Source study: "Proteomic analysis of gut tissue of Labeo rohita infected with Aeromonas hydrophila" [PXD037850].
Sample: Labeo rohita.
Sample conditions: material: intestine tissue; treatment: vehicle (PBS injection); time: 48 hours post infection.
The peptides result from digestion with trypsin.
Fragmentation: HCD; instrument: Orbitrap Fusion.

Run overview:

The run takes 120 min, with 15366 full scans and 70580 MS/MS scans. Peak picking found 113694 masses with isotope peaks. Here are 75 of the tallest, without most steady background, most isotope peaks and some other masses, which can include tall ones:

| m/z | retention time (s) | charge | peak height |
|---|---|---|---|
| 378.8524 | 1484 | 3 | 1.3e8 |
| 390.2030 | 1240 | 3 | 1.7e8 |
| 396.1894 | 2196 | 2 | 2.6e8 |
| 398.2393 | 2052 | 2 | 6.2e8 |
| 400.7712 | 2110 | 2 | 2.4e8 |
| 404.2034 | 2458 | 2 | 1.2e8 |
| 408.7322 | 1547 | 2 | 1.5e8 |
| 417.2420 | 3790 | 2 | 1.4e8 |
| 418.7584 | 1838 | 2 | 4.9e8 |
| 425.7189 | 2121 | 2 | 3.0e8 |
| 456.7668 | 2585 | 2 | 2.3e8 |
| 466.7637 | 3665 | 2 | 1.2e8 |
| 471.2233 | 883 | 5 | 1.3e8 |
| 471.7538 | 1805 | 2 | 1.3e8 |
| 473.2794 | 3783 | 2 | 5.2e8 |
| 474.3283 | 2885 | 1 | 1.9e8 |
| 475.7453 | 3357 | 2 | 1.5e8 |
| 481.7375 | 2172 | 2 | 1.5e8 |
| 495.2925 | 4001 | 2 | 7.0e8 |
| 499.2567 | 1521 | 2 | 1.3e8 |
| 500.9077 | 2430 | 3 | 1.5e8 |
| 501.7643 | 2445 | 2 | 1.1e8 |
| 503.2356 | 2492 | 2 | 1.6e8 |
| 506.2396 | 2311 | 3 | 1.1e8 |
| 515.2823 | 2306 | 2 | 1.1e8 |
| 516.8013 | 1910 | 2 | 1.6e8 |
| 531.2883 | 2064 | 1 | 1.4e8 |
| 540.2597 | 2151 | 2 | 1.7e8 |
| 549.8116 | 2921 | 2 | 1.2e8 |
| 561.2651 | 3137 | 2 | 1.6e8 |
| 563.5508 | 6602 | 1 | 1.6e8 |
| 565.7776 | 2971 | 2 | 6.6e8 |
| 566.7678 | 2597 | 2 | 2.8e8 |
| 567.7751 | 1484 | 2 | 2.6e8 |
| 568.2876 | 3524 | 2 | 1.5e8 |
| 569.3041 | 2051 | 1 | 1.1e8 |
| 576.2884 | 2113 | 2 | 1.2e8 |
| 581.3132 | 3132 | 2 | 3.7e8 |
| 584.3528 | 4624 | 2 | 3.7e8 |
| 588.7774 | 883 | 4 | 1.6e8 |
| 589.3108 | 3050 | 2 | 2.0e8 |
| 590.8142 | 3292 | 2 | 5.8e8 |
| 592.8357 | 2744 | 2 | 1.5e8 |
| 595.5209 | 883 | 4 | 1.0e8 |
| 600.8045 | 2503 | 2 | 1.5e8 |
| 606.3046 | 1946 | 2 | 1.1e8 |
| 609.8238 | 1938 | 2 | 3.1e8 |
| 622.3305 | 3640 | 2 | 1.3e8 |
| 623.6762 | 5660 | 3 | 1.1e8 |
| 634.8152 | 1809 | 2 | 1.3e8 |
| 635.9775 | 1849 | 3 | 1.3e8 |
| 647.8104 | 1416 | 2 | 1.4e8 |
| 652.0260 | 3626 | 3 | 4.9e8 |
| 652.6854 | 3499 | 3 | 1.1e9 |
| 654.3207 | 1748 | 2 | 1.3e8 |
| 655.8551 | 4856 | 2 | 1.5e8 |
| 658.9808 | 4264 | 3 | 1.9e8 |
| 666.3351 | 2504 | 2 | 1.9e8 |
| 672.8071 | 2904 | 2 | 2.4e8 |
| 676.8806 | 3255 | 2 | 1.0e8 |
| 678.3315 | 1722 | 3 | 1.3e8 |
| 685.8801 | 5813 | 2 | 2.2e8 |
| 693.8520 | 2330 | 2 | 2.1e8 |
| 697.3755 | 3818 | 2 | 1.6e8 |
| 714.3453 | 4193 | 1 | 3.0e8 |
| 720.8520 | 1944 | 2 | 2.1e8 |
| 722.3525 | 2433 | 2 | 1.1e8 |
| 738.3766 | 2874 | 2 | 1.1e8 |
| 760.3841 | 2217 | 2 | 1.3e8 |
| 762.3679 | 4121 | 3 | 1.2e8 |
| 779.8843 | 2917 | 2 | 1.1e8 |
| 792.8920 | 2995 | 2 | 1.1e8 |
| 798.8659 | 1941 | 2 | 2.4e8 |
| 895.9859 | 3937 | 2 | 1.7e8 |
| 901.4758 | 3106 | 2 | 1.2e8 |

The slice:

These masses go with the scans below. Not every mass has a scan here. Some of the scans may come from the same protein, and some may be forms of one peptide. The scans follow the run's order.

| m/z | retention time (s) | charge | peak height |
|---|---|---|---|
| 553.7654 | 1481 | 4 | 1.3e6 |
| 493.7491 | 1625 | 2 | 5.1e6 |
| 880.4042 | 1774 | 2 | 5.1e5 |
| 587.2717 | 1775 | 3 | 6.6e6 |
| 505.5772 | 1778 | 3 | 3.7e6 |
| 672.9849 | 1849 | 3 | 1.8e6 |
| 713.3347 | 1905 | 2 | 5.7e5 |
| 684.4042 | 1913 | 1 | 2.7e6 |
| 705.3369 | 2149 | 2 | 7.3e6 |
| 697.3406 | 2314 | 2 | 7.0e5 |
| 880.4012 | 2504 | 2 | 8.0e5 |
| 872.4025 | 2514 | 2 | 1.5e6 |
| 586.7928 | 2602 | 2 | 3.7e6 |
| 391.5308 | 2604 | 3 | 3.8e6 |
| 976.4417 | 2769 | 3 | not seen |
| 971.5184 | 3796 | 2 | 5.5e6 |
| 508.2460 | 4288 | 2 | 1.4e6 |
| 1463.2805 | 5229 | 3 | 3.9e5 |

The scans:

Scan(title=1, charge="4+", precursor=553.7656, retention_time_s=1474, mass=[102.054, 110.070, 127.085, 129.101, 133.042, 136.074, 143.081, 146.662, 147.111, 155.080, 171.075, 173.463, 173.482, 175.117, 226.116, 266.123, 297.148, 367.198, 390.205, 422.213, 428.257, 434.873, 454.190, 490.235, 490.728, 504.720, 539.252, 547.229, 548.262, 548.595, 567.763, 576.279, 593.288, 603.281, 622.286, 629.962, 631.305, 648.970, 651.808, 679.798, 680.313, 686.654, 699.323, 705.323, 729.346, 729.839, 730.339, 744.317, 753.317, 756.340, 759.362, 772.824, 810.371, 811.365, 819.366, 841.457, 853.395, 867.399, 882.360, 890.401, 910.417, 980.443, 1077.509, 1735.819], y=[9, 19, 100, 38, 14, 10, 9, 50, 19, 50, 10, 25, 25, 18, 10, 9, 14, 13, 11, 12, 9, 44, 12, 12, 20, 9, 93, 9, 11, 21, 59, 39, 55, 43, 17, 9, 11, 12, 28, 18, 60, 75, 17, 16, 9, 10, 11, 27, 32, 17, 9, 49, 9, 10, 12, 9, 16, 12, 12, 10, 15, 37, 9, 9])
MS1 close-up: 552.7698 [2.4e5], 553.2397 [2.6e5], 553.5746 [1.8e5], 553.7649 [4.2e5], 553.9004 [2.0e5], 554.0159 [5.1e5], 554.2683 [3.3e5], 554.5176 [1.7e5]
Best match: GPP[Oxidation]GKDGEVGPAGPP[Oxidation]GPHGSAGER, probability 0.65 / something unlisted, probability 0.35
Source protein: Collagen alpha-2(V) chain (H4Q32_008511, A0ABQ8MDP2), if the peptide is right
Fragment annotation: {"102.05": "Imm-E", "110.07": "Imm-H", "127.09": "a2", "143.08": "internal P[Oxidation]G-CO", "155.08": "b2", "171.08": "internal P[Oxidation]G", "175.12": "y1", "226.12": "internal GPA", "434.87": "y14+++", "490.73": "y10++", "539.25": "y11++", "567.76": "y12++", "603.28": "y13++", "629.96": "y20+++", "648.97": "y21+++", "651.81": "y14++", "680.31": "y15++", "686.65": "y22+++", "810.37": "y8", "853.40": "b9", "867.40": "y9", "910.42": "b10", "980.44": "y10", "1077.51": "y11"}

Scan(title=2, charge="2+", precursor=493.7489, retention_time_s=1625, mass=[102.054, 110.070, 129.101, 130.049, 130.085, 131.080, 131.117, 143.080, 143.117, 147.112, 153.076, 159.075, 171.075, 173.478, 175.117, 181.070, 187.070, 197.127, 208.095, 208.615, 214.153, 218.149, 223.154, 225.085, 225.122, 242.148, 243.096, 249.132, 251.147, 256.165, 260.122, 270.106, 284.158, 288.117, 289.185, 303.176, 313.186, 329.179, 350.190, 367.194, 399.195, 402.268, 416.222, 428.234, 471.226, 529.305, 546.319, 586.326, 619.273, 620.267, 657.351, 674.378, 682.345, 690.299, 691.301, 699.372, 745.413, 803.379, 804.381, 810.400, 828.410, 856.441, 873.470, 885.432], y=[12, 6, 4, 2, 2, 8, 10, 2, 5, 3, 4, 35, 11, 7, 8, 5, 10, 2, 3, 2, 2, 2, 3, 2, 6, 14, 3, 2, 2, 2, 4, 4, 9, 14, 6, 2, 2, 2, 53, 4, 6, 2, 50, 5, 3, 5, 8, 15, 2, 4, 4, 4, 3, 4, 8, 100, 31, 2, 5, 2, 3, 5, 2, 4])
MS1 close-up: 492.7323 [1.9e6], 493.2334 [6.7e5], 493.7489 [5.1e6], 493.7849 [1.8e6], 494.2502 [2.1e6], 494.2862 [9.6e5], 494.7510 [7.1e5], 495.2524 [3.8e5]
Best match: TGEP[Oxidation]GLP[Oxidation]GAR, probability 0.90
Source protein: Collagen alpha-2(V) chain (H4Q32_008511, A0ABQ8MDP2)
Fragment annotation: {"102.05": "Imm-E", "131.08": "a2", "143.08": "internal P[Oxidation]G-CO", "159.08": "b2", "171.08": "internal P[Oxidation]G", "175.12": "y1", "187.07": "internal GE", "225.09": "internal EP[Oxidation]-H2O", "243.10": "internal EP[Oxidation]", "260.12": "a3", "270.11": "b3-H2O", "284.16": "internal P[Oxidation]GL", "288.12": "b3", "303.18": "y3", "350.19": "y7++", "399.20": "y4-NH3", "416.22": "y4", "529.31": "y5", "586.33": "y6", "682.35": "y7-NH3", "699.37": "y7", "810.40": "y8-H2O", "828.41": "y8", "885.43": "y9"}

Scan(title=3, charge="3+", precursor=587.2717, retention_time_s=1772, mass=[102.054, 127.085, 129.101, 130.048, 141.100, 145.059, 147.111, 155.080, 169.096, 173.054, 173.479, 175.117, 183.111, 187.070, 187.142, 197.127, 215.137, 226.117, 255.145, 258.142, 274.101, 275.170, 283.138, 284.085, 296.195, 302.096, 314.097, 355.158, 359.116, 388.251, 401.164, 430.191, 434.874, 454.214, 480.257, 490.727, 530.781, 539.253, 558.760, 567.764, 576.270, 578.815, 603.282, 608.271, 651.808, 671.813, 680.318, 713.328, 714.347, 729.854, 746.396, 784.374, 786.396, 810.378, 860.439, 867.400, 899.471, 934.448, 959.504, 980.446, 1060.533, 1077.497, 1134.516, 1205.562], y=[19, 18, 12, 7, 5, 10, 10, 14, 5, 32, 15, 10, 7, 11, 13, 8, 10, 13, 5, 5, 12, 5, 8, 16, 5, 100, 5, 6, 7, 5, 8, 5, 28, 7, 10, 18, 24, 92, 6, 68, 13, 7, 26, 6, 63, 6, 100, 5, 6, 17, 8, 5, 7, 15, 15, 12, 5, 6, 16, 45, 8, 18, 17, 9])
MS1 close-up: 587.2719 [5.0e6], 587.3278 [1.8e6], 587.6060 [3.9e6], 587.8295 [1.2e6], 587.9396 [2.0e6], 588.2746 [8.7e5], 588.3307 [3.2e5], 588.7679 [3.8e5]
Best match: DGEVGPAGPP[Oxidation]GPHGSAGER, probability 0.90
Source protein: Collagen alpha-2(V) chain (H4Q32_008511, A0ABQ8MDP2)
Fragment annotation: {"102.05": "Imm-E", "127.09": "internal GP-CO", "141.10": "internal PA-CO", "145.06": "a2", "155.08": "internal GP", "169.10": "internal PA", "173.05": "b2", "175.12": "y1", "187.07": "internal GE", "226.12": "internal GPA", "274.10": "a3", "283.14": "internal GPAG", "284.09": "b3-H2O", "302.10": "b3", "401.16": "b4", "490.73": "y10++", "539.25": "y11++", "558.76": "y12-H2O++", "567.76": "y12++", "576.27": "y6", "603.28": "y13++", "651.81": "y14++", "680.32": "y15++", "713.33": "y7", "729.85": "y16++", "810.38": "y8", "867.40": "y9", "980.45": "y10", "1077.50": "y11", "1134.52": "y12", "1205.56": "y13"}

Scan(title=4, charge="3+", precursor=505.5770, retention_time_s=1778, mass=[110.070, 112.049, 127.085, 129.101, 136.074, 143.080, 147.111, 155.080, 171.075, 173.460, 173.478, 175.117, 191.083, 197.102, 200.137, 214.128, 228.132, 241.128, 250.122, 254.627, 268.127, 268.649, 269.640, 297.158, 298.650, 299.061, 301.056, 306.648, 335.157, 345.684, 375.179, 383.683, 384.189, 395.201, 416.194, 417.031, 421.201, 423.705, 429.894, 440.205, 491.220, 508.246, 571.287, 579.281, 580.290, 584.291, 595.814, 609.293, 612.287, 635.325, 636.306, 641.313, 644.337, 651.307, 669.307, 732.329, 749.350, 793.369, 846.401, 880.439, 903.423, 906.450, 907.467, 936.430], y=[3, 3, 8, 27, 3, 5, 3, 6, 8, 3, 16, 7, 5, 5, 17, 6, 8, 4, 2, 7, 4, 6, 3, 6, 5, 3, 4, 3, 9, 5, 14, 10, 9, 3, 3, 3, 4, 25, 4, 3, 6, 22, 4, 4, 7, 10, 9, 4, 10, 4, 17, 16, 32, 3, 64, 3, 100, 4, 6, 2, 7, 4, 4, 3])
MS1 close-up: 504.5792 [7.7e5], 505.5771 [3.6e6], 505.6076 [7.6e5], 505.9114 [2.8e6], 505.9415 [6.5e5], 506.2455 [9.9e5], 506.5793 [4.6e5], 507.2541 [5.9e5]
Best match: GRP[Oxidation]GPMGPP[Oxidation]GAP[Oxidation]GYR, probability 0.70 / something unlisted, probability 0.30
Source protein: Collagen alpha-2(V) chain (H4Q32_008511, A0ABQ8MDP2), if the peptide is right
Fragment annotation: {"127.09": "internal GP-CO", "136.07": "Imm-Y", "143.08": "internal P[Oxidation]G-CO", "155.08": "internal GP", "171.08": "internal P[Oxidation]G", "175.12": "y1", "197.10": "b2-NH3", "214.13": "b2", "241.13": "b5++", "254.63": "y4++", "268.13": "internal P[Oxidation]GP", "306.65": "b6++", "335.16": "b7++", "375.18": "y7++", "383.68": "b8++", "395.20": "y3", "423.71": "y8++", "440.21": "b9++", "491.22": "y4-NH3", "508.25": "y4", "579.28": "y5", "584.29": "a6", "612.29": "b6", "636.31": "y6", "641.31": "a7", "669.31": "b7", "732.33": "y7-NH3", "749.35": "y7", "846.40": "y8", "903.42": "y9", "936.43": "b10"}

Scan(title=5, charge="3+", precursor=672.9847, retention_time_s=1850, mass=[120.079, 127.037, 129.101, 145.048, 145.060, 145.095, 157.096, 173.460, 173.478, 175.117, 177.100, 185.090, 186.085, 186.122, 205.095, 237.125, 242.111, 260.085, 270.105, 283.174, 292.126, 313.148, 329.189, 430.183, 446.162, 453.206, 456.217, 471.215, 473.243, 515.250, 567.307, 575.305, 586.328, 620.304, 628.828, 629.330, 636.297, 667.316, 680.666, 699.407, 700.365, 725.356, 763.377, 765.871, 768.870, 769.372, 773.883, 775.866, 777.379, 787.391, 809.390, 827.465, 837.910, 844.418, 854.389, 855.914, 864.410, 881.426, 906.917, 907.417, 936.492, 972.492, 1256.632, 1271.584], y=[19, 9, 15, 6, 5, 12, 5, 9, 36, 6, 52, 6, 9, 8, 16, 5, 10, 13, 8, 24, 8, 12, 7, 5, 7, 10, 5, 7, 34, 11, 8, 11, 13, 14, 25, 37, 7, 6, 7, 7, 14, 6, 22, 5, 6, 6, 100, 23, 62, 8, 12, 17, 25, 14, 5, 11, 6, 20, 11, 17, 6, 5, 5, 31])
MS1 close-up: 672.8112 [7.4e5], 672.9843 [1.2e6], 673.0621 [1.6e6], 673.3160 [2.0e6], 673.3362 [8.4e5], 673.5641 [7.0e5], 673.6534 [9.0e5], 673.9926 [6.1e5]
Best match: GFSGDPGKP[Oxidation]GEQGSAGVP[Oxidation]GQR, probability 0.70 / something unlisted, probability 0.30
Source protein: Collagen alpha-2(V) chain (H4Q32_008511, A0ABQ8MDP2), if the peptide is right
Fragment annotation: {"120.08": "Imm-F", "175.12": "y1", "177.10": "a2", "205.10": "b2", "237.13": "y4++", "260.09": "internal SGD", "270.11": "internal GDP", "283.17": "internal PGK", "292.13": "b3", "446.16": "b5-H2O", "456.22": "y4-NH3", "473.24": "y4", "629.33": "y6", "636.30": "y13++", "700.37": "y7", "768.87": "y16-NH3++", "769.37": "y16-NH3++ 13C", "777.38": "y16++", "787.39": "y8", "844.42": "y9", "854.39": "y18-H2O++", "906.92": "y19++", "907.42": "y19++ 13C", "1271.58": "y13"}

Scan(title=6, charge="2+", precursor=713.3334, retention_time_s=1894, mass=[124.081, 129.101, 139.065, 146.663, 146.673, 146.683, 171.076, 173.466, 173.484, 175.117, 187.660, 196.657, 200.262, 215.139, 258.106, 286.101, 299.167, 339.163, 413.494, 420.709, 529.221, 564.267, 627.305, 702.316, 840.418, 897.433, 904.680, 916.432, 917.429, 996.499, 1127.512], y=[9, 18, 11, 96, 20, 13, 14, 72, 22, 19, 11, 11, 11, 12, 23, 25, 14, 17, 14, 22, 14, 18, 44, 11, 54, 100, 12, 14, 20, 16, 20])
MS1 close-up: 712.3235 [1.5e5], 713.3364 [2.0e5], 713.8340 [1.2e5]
Best match: GDP[Oxidation]GSVGP[Oxidation]P[Oxidation]GPVGER, probability 0.20 / GDP[Oxidation]GSVGPP[Oxidation]GP[Oxidation]VGER, probability 0.20 / something unlisted, probability 0.60
Source protein: Collagen alpha-2(V) chain (H4Q32_008511, A0ABQ8MDP2), if the peptide is right
Fragment annotation, taking the likeliest candidate: {"171.08": "internal P[Oxidation]G", "175.12": "y1", "258.11": "a3", "286.10": "b3", "420.71": "y8++", "529.22": "b6", "627.31": "y13++", "840.42": "y8", "897.43": "y9", "996.50": "y10"}

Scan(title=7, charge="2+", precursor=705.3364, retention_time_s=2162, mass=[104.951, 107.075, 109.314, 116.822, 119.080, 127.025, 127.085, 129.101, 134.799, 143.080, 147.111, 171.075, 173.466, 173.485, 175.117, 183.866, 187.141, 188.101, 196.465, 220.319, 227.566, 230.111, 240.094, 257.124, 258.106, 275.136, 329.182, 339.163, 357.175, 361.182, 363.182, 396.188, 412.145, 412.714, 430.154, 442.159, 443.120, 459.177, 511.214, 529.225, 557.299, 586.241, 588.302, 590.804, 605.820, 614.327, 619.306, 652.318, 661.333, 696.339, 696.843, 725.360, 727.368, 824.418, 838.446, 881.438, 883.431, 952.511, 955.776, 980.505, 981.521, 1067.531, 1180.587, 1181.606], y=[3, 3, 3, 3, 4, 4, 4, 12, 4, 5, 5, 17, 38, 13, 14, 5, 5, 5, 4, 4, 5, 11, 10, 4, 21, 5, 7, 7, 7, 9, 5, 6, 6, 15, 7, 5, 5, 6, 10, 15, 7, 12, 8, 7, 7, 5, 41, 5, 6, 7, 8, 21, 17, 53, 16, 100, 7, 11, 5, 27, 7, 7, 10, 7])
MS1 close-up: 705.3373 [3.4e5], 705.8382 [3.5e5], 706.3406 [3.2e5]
Best match: GDP[Oxidation]GSVGPP[Oxidation]GPVGER, probability 0.75 / something unlisted, probability 0.25
Source protein: Collagen alpha-2(V) chain (H4Q32_008511, A0ABQ8MDP2), if the peptide is right
Fragment annotation: {"143.08": "internal P[Oxidation]G-CO", "171.08": "internal P[Oxidation]G", "175.12": "y1", "258.11": "a3", "357.18": "internal P[Oxidation]GSV", "361.18": "y3", "412.15": "b5-H2O", "412.71": "y8++", "430.15": "b5", "511.21": "b6-H2O", "529.23": "b6", "557.30": "y5", "586.24": "b7", "614.33": "y6", "619.31": "y13++", "727.37": "y7", "824.42": "y8", "881.44": "y9", "980.51": "y10", "1067.53": "y11"}

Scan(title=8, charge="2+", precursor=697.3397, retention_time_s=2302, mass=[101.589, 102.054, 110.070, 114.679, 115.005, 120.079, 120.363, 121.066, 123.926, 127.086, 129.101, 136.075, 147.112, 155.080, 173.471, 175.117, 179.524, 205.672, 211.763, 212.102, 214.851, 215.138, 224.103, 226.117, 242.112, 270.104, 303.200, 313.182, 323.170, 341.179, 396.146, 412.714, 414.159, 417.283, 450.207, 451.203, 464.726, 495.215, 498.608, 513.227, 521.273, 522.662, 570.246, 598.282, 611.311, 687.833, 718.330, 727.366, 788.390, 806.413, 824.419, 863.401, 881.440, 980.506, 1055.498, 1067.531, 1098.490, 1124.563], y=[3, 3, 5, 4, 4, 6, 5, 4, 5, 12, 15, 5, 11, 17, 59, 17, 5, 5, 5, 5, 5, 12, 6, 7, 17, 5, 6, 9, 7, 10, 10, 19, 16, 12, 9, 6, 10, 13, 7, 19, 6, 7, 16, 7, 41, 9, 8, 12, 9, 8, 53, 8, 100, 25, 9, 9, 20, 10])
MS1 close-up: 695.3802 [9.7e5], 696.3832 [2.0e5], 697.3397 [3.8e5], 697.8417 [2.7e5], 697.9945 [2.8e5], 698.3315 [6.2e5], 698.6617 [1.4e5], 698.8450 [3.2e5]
Best match: GDPGSVGPP[Oxidation]GPVGER, probability 0.65 / something unlisted, probability 0.35
Source protein: Collagen alpha-2(V) chain (H4Q32_008511, A0ABQ8MDP2), if the peptide is right
Fragment annotation: {"102.05": "Imm-E", "127.09": "internal PG-CO", "155.08": "internal PG", "175.12": "y1", "242.11": "a3", "270.10": "b3", "341.18": "internal PGSV", "396.15": "b5-H2O", "412.71": "y8++", "414.16": "b5", "495.22": "b6-H2O", "513.23": "b6", "570.25": "b7", "611.31": "y13++", "727.37": "y7", "806.41": "y8-H2O", "824.42": "y8", "881.44": "y9", "980.51": "y10", "1067.53": "y11", "1124.56": "y12"}

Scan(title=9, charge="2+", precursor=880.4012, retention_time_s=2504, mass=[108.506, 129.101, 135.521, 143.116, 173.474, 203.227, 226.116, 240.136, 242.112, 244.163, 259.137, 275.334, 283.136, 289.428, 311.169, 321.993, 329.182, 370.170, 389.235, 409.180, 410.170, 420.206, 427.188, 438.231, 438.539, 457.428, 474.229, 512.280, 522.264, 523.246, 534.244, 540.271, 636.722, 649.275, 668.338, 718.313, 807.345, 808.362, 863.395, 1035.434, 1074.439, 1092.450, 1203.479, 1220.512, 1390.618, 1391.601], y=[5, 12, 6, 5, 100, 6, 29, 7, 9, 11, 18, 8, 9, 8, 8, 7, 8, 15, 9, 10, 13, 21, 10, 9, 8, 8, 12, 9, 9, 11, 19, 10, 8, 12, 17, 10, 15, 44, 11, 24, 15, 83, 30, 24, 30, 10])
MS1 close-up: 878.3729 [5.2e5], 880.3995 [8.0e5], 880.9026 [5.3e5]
Best match: unassigned

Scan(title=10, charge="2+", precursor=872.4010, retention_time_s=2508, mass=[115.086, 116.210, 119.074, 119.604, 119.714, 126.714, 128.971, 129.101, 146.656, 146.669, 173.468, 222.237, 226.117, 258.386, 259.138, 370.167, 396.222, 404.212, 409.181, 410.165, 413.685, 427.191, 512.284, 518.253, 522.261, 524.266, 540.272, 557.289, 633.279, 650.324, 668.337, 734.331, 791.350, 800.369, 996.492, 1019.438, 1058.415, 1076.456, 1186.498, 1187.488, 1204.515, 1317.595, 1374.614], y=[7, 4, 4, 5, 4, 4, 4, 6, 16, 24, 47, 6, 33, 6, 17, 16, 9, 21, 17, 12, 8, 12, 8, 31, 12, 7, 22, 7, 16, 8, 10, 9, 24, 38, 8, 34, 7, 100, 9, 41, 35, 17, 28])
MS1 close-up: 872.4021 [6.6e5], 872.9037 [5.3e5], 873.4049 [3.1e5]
Best match: SGPQGLQGPMGTDGGP[Oxidation]GSK, probability 0.99
Source protein: Collagen alpha-2(V) chain (H4Q32_008511, A0ABQ8MDP2)
Fragment annotation: {"129.10": "y1-H2O", "226.12": "internal PQ", "370.17": "b4", "396.22": "internal PQGL", "404.21": "y4", "409.18": "b5-H2O", "410.17": "b5-NH3", "427.19": "b5", "518.25": "y6", "522.26": "b6-H2O", "540.27": "b6", "633.28": "y7", "650.32": "b7-H2O", "668.34": "b7", "734.33": "y8", "791.35": "y9", "800.37": "y17++", "1019.44": "y11", "1076.46": "y12", "1186.50": "y13-H2O", "1187.49": "y13-NH3", "1204.52": "y13", "1317.60": "y14", "1374.61": "y15"}

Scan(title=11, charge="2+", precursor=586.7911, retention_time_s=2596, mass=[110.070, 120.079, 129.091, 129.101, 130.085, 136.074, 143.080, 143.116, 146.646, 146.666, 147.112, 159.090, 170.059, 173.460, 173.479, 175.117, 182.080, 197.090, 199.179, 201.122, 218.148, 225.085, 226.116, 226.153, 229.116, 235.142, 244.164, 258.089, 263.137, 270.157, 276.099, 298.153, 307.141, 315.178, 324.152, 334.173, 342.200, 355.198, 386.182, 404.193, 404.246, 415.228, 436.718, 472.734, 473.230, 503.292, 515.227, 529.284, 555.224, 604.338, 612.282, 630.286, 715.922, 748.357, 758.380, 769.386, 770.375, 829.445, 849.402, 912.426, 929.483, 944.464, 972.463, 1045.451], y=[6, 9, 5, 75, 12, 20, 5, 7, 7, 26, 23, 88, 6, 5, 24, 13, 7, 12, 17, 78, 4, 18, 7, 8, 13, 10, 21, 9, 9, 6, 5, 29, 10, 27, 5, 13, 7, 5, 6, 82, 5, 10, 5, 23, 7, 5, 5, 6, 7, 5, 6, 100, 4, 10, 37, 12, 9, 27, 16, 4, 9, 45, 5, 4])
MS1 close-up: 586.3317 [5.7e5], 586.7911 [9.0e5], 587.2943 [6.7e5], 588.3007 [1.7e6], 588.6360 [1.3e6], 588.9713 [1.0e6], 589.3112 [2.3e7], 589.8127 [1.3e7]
Best match: DIWKPEPC[Carbamidomethyl]K, probability 0.99
Source protein: Collagen alpha-2(V) chain (H4Q32_008511, A0ABQ8MDP2)
Fragment annotation: {"129.10": "y1-H2O", "130.09": "y1-NH3", "147.11": "y1", "159.09": "Imm-W", "201.12": "a2", "226.15": "internal KP", "229.12": "b2", "258.09": "internal PC[Carbamidomethyl]", "307.14": "y2", "315.18": "internal WK", "324.15": "internal PEP", "386.18": "y3-H2O", "404.19": "y3", "472.73": "y7++", "515.23": "y4-H2O", "612.28": "y5-H2O", "630.29": "y5", "758.38": "y6", "769.39": "b6", "849.40": "b7-NH3", "944.46": "y7"}

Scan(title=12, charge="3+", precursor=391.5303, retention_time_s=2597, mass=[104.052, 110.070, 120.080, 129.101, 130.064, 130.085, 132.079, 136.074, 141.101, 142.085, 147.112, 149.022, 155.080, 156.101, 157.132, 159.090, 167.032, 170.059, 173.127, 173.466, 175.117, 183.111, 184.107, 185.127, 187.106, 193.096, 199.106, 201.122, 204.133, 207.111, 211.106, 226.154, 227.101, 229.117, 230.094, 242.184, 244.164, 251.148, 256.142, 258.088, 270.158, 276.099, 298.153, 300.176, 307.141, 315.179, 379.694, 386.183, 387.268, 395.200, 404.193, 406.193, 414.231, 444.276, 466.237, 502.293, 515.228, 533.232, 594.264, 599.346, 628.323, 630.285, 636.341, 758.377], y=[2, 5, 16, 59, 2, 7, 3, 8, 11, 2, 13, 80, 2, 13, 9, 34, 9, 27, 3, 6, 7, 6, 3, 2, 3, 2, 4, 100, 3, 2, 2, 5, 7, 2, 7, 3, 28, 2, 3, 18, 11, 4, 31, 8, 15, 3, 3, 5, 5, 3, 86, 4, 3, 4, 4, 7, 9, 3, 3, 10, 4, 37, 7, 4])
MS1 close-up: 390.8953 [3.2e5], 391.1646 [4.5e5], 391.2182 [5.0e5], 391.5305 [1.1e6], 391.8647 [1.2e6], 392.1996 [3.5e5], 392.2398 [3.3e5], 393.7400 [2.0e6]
The same neutral mass as scan 11, in a different charge state and at about the same time. Shared peaks include scan 11's b2, y1, y2, y3, y5 and y6.
Best match: DIWKPEPC[Carbamidomethyl]K, probability 0.99
Source protein: Collagen alpha-2(V) chain (H4Q32_008511, A0ABQ8MDP2)
Fragment annotation: {"129.10": "y1-H2O", "130.09": "y1-NH3", "147.11": "y1", "159.09": "Imm-W", "201.12": "a2", "211.11": "b2-H2O", "229.12": "b2", "307.14": "y2", "379.69": "y6++", "386.18": "y3-H2O", "404.19": "y3", "515.23": "y4-H2O", "533.23": "y4", "630.29": "y5", "758.38": "y6"}

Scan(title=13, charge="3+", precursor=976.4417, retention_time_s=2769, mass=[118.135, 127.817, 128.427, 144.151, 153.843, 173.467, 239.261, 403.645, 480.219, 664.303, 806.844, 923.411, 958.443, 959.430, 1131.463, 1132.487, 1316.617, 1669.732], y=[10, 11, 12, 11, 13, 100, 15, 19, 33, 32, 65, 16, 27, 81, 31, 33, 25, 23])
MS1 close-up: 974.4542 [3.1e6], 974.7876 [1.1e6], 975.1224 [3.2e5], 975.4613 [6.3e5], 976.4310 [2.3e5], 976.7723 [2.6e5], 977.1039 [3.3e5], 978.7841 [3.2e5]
Best match: GPP[Oxidation]GPNGAP[Oxidation]GAAGPQGP[Oxidation]PGDVGDPGPM[Oxidation]GGSGQR, probability 0.15 / GP[Oxidation]PGPNGAP[Oxidation]GAAGPQGPP[Oxidation]GDVGDPGPM[Oxidation]GGSGQR, probability 0.15 / GP[Oxidation]PGPNGAP[Oxidation]GAAGPQGP[Oxidation]PGDVGDP[Oxidation]GPMGGSGQR, probability 0.05 / something unlisted, probability 0.65
Source protein: Collagen alpha-2(V) chain (H4Q32_008511, A0ABQ8MDP2), if the peptide is right
Fragment annotation, taking the likeliest candidate: {"480.22": "y10++", "664.30": "b8", "806.84": "y17++", "958.44": "b12-H2O", "959.43": "y10", "1131.46": "y12", "1132.49": "y25++", "1669.73": "y18"}

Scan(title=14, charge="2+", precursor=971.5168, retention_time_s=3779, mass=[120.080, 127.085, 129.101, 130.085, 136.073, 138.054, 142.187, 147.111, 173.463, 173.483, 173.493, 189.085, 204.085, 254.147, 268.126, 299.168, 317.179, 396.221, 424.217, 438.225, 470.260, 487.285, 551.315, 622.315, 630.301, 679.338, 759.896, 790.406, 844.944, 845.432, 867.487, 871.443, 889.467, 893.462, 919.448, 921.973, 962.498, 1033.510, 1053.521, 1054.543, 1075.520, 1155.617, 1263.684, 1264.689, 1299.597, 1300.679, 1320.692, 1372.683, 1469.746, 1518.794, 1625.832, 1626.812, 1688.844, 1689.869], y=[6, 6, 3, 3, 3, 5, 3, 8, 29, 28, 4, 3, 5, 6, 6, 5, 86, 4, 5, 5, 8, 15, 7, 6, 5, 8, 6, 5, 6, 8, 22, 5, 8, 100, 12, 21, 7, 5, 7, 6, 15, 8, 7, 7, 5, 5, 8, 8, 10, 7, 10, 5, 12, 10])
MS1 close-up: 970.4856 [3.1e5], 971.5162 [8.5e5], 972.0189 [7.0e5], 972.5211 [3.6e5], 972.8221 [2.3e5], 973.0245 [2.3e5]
Best match: VGPP[Oxidation]GPTGPIGEP[Oxidation]GPIGLP[Oxidation]GK, probability 0.70 / something unlisted, probability 0.30
Source protein: Collagen alpha-2(V) chain (H4Q32_008511, A0ABQ8MDP2), if the peptide is right
Fragment annotation: {"129.10": "a2", "130.09": "y1-NH3", "147.11": "y1", "254.15": "b3", "268.13": "internal GPP[Oxidation]", "299.17": "y3-H2O", "317.18": "y3", "396.22": "a5", "424.22": "b5", "470.26": "y5-NH3", "487.29": "y5", "551.32": "internal P[Oxidation]GPIGL", "622.32": "b7", "679.34": "b8", "759.90": "y16++", "844.94": "y18++", "867.49": "y9", "871.44": "b10-H2O", "889.47": "b10", "893.46": "y19++", "921.97": "y20++", "962.50": "precursor-H2O++", "1075.52": "b12", "1263.68": "y13", "1264.69": "y13 13C", "1320.69": "y14", "1518.79": "y16", "1625.83": "b18", "1688.84": "y18"}

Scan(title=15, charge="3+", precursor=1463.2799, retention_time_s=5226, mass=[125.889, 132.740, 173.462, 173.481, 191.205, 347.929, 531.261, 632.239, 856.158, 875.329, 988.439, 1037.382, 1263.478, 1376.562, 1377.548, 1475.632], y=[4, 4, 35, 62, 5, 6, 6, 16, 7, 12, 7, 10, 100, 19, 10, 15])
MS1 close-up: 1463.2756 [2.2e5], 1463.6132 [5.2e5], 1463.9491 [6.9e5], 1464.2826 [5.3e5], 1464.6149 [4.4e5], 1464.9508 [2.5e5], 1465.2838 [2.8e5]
Best match: IC[Carbamidomethyl]VC[Carbamidomethyl]DSGTILC[Carbamidomethyl]DEVQC[Carbamidomethyl]DEVTNC[Carbamidomethyl]ANVVIPEGEC[Carbamidomethyl]C[Carbamidomethyl]PVC[Carbamidomethyl]R, probability 0.60 / something unlisted, probability 0.40
Source protein: Collagen alpha-2(V) chain (H4Q32_008511, A0ABQ8MDP2), if the peptide is right
Fragment annotation: {"531.26": "y4", "632.24": "y10++", "875.33": "b8-H2O", "1037.38": "y8", "1263.48": "y10", "1376.56": "y11", "1475.63": "y12"}

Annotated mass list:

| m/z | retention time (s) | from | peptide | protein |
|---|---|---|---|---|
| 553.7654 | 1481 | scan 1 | GPP[Oxidation]GKDGEVGPAGPP[Oxidation]GPHGSAGER (uncertain) | Collagen alpha-2(V) chain (A0ABQ8MDP2), if the peptide is right |
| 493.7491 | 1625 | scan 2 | TGEP[Oxidation]GLP[Oxidation]GAR | Collagen alpha-2(V) chain (A0ABQ8MDP2) |
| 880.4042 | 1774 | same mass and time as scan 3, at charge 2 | DGEVGPAGPP[Oxidation]GPHGSAGER | Collagen alpha-2(V) chain (A0ABQ8MDP2) |
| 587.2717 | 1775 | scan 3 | DGEVGPAGPP[Oxidation]GPHGSAGER | Collagen alpha-2(V) chain (A0ABQ8MDP2) |
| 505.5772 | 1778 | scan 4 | GRP[Oxidation]GPMGPP[Oxidation]GAP[Oxidation]GYR (uncertain) | Collagen alpha-2(V) chain (A0ABQ8MDP2), if the peptide is right |
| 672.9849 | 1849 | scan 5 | GFSGDPGKP[Oxidation]GEQGSAGVP[Oxidation]GQR (uncertain) | Collagen alpha-2(V) chain (A0ABQ8MDP2), if the peptide is right |
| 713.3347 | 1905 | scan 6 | GDP[Oxidation]GSVGP[Oxidation]P[Oxidation]GPVGER (only a guess) | Collagen alpha-2(V) chain (A0ABQ8MDP2), if the peptide is right |
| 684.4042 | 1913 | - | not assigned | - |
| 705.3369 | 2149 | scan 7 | GDP[Oxidation]GSVGPP[Oxidation]GPVGER (uncertain) | Collagen alpha-2(V) chain (A0ABQ8MDP2), if the peptide is right |
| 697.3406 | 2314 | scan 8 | GDPGSVGPP[Oxidation]GPVGER (uncertain) | Collagen alpha-2(V) chain (A0ABQ8MDP2), if the peptide is right |
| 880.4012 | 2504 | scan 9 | not assigned | - |
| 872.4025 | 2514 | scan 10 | SGPQGLQGPMGTDGGP[Oxidation]GSK | Collagen alpha-2(V) chain (A0ABQ8MDP2) |
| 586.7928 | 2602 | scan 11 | DIWKPEPC[Carbamidomethyl]K | Collagen alpha-2(V) chain (A0ABQ8MDP2) |
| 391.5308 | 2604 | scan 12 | DIWKPEPC[Carbamidomethyl]K | Collagen alpha-2(V) chain (A0ABQ8MDP2) |
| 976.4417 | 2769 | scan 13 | GPP[Oxidation]GPNGAP[Oxidation]GAAGPQGP[Oxidation]PGDVGDPGPM[Oxidation]GGSGQR (only a guess) | Collagen alpha-2(V) chain (A0ABQ8MDP2), if the peptide is right |
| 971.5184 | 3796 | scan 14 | VGPP[Oxidation]GPTGPIGEP[Oxidation]GPIGLP[Oxidation]GK (uncertain) | Collagen alpha-2(V) chain (A0ABQ8MDP2), if the peptide is right |
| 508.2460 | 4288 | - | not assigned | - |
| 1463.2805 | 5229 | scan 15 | IC[Carbamidomethyl]VC[Carbamidomethyl]DSGTILC[Carbamidomethyl]DEVQC[Carbamidomethyl]DEVTNC[Carbamidomethyl]ANVVIPEGEC[Carbamidomethyl]C[Carbamidomethyl]PVC[Carbamidomethyl]R (uncertain) | Collagen alpha-2(V) chain (A0ABQ8MDP2), if the peptide is right |

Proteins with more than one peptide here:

- Scans 2, 3, 10, 11 and 12: 4 peptides of Collagen alpha-2(V) chain (H4Q32_008511, A0ABQ8MDP2). These scans cover residues 26-34, 382-400, 532-541 and 616-634 of its 1458 residues. Scans 1, 4, 5, 6, 7, 8, 13, 14 and 15 may belong here too.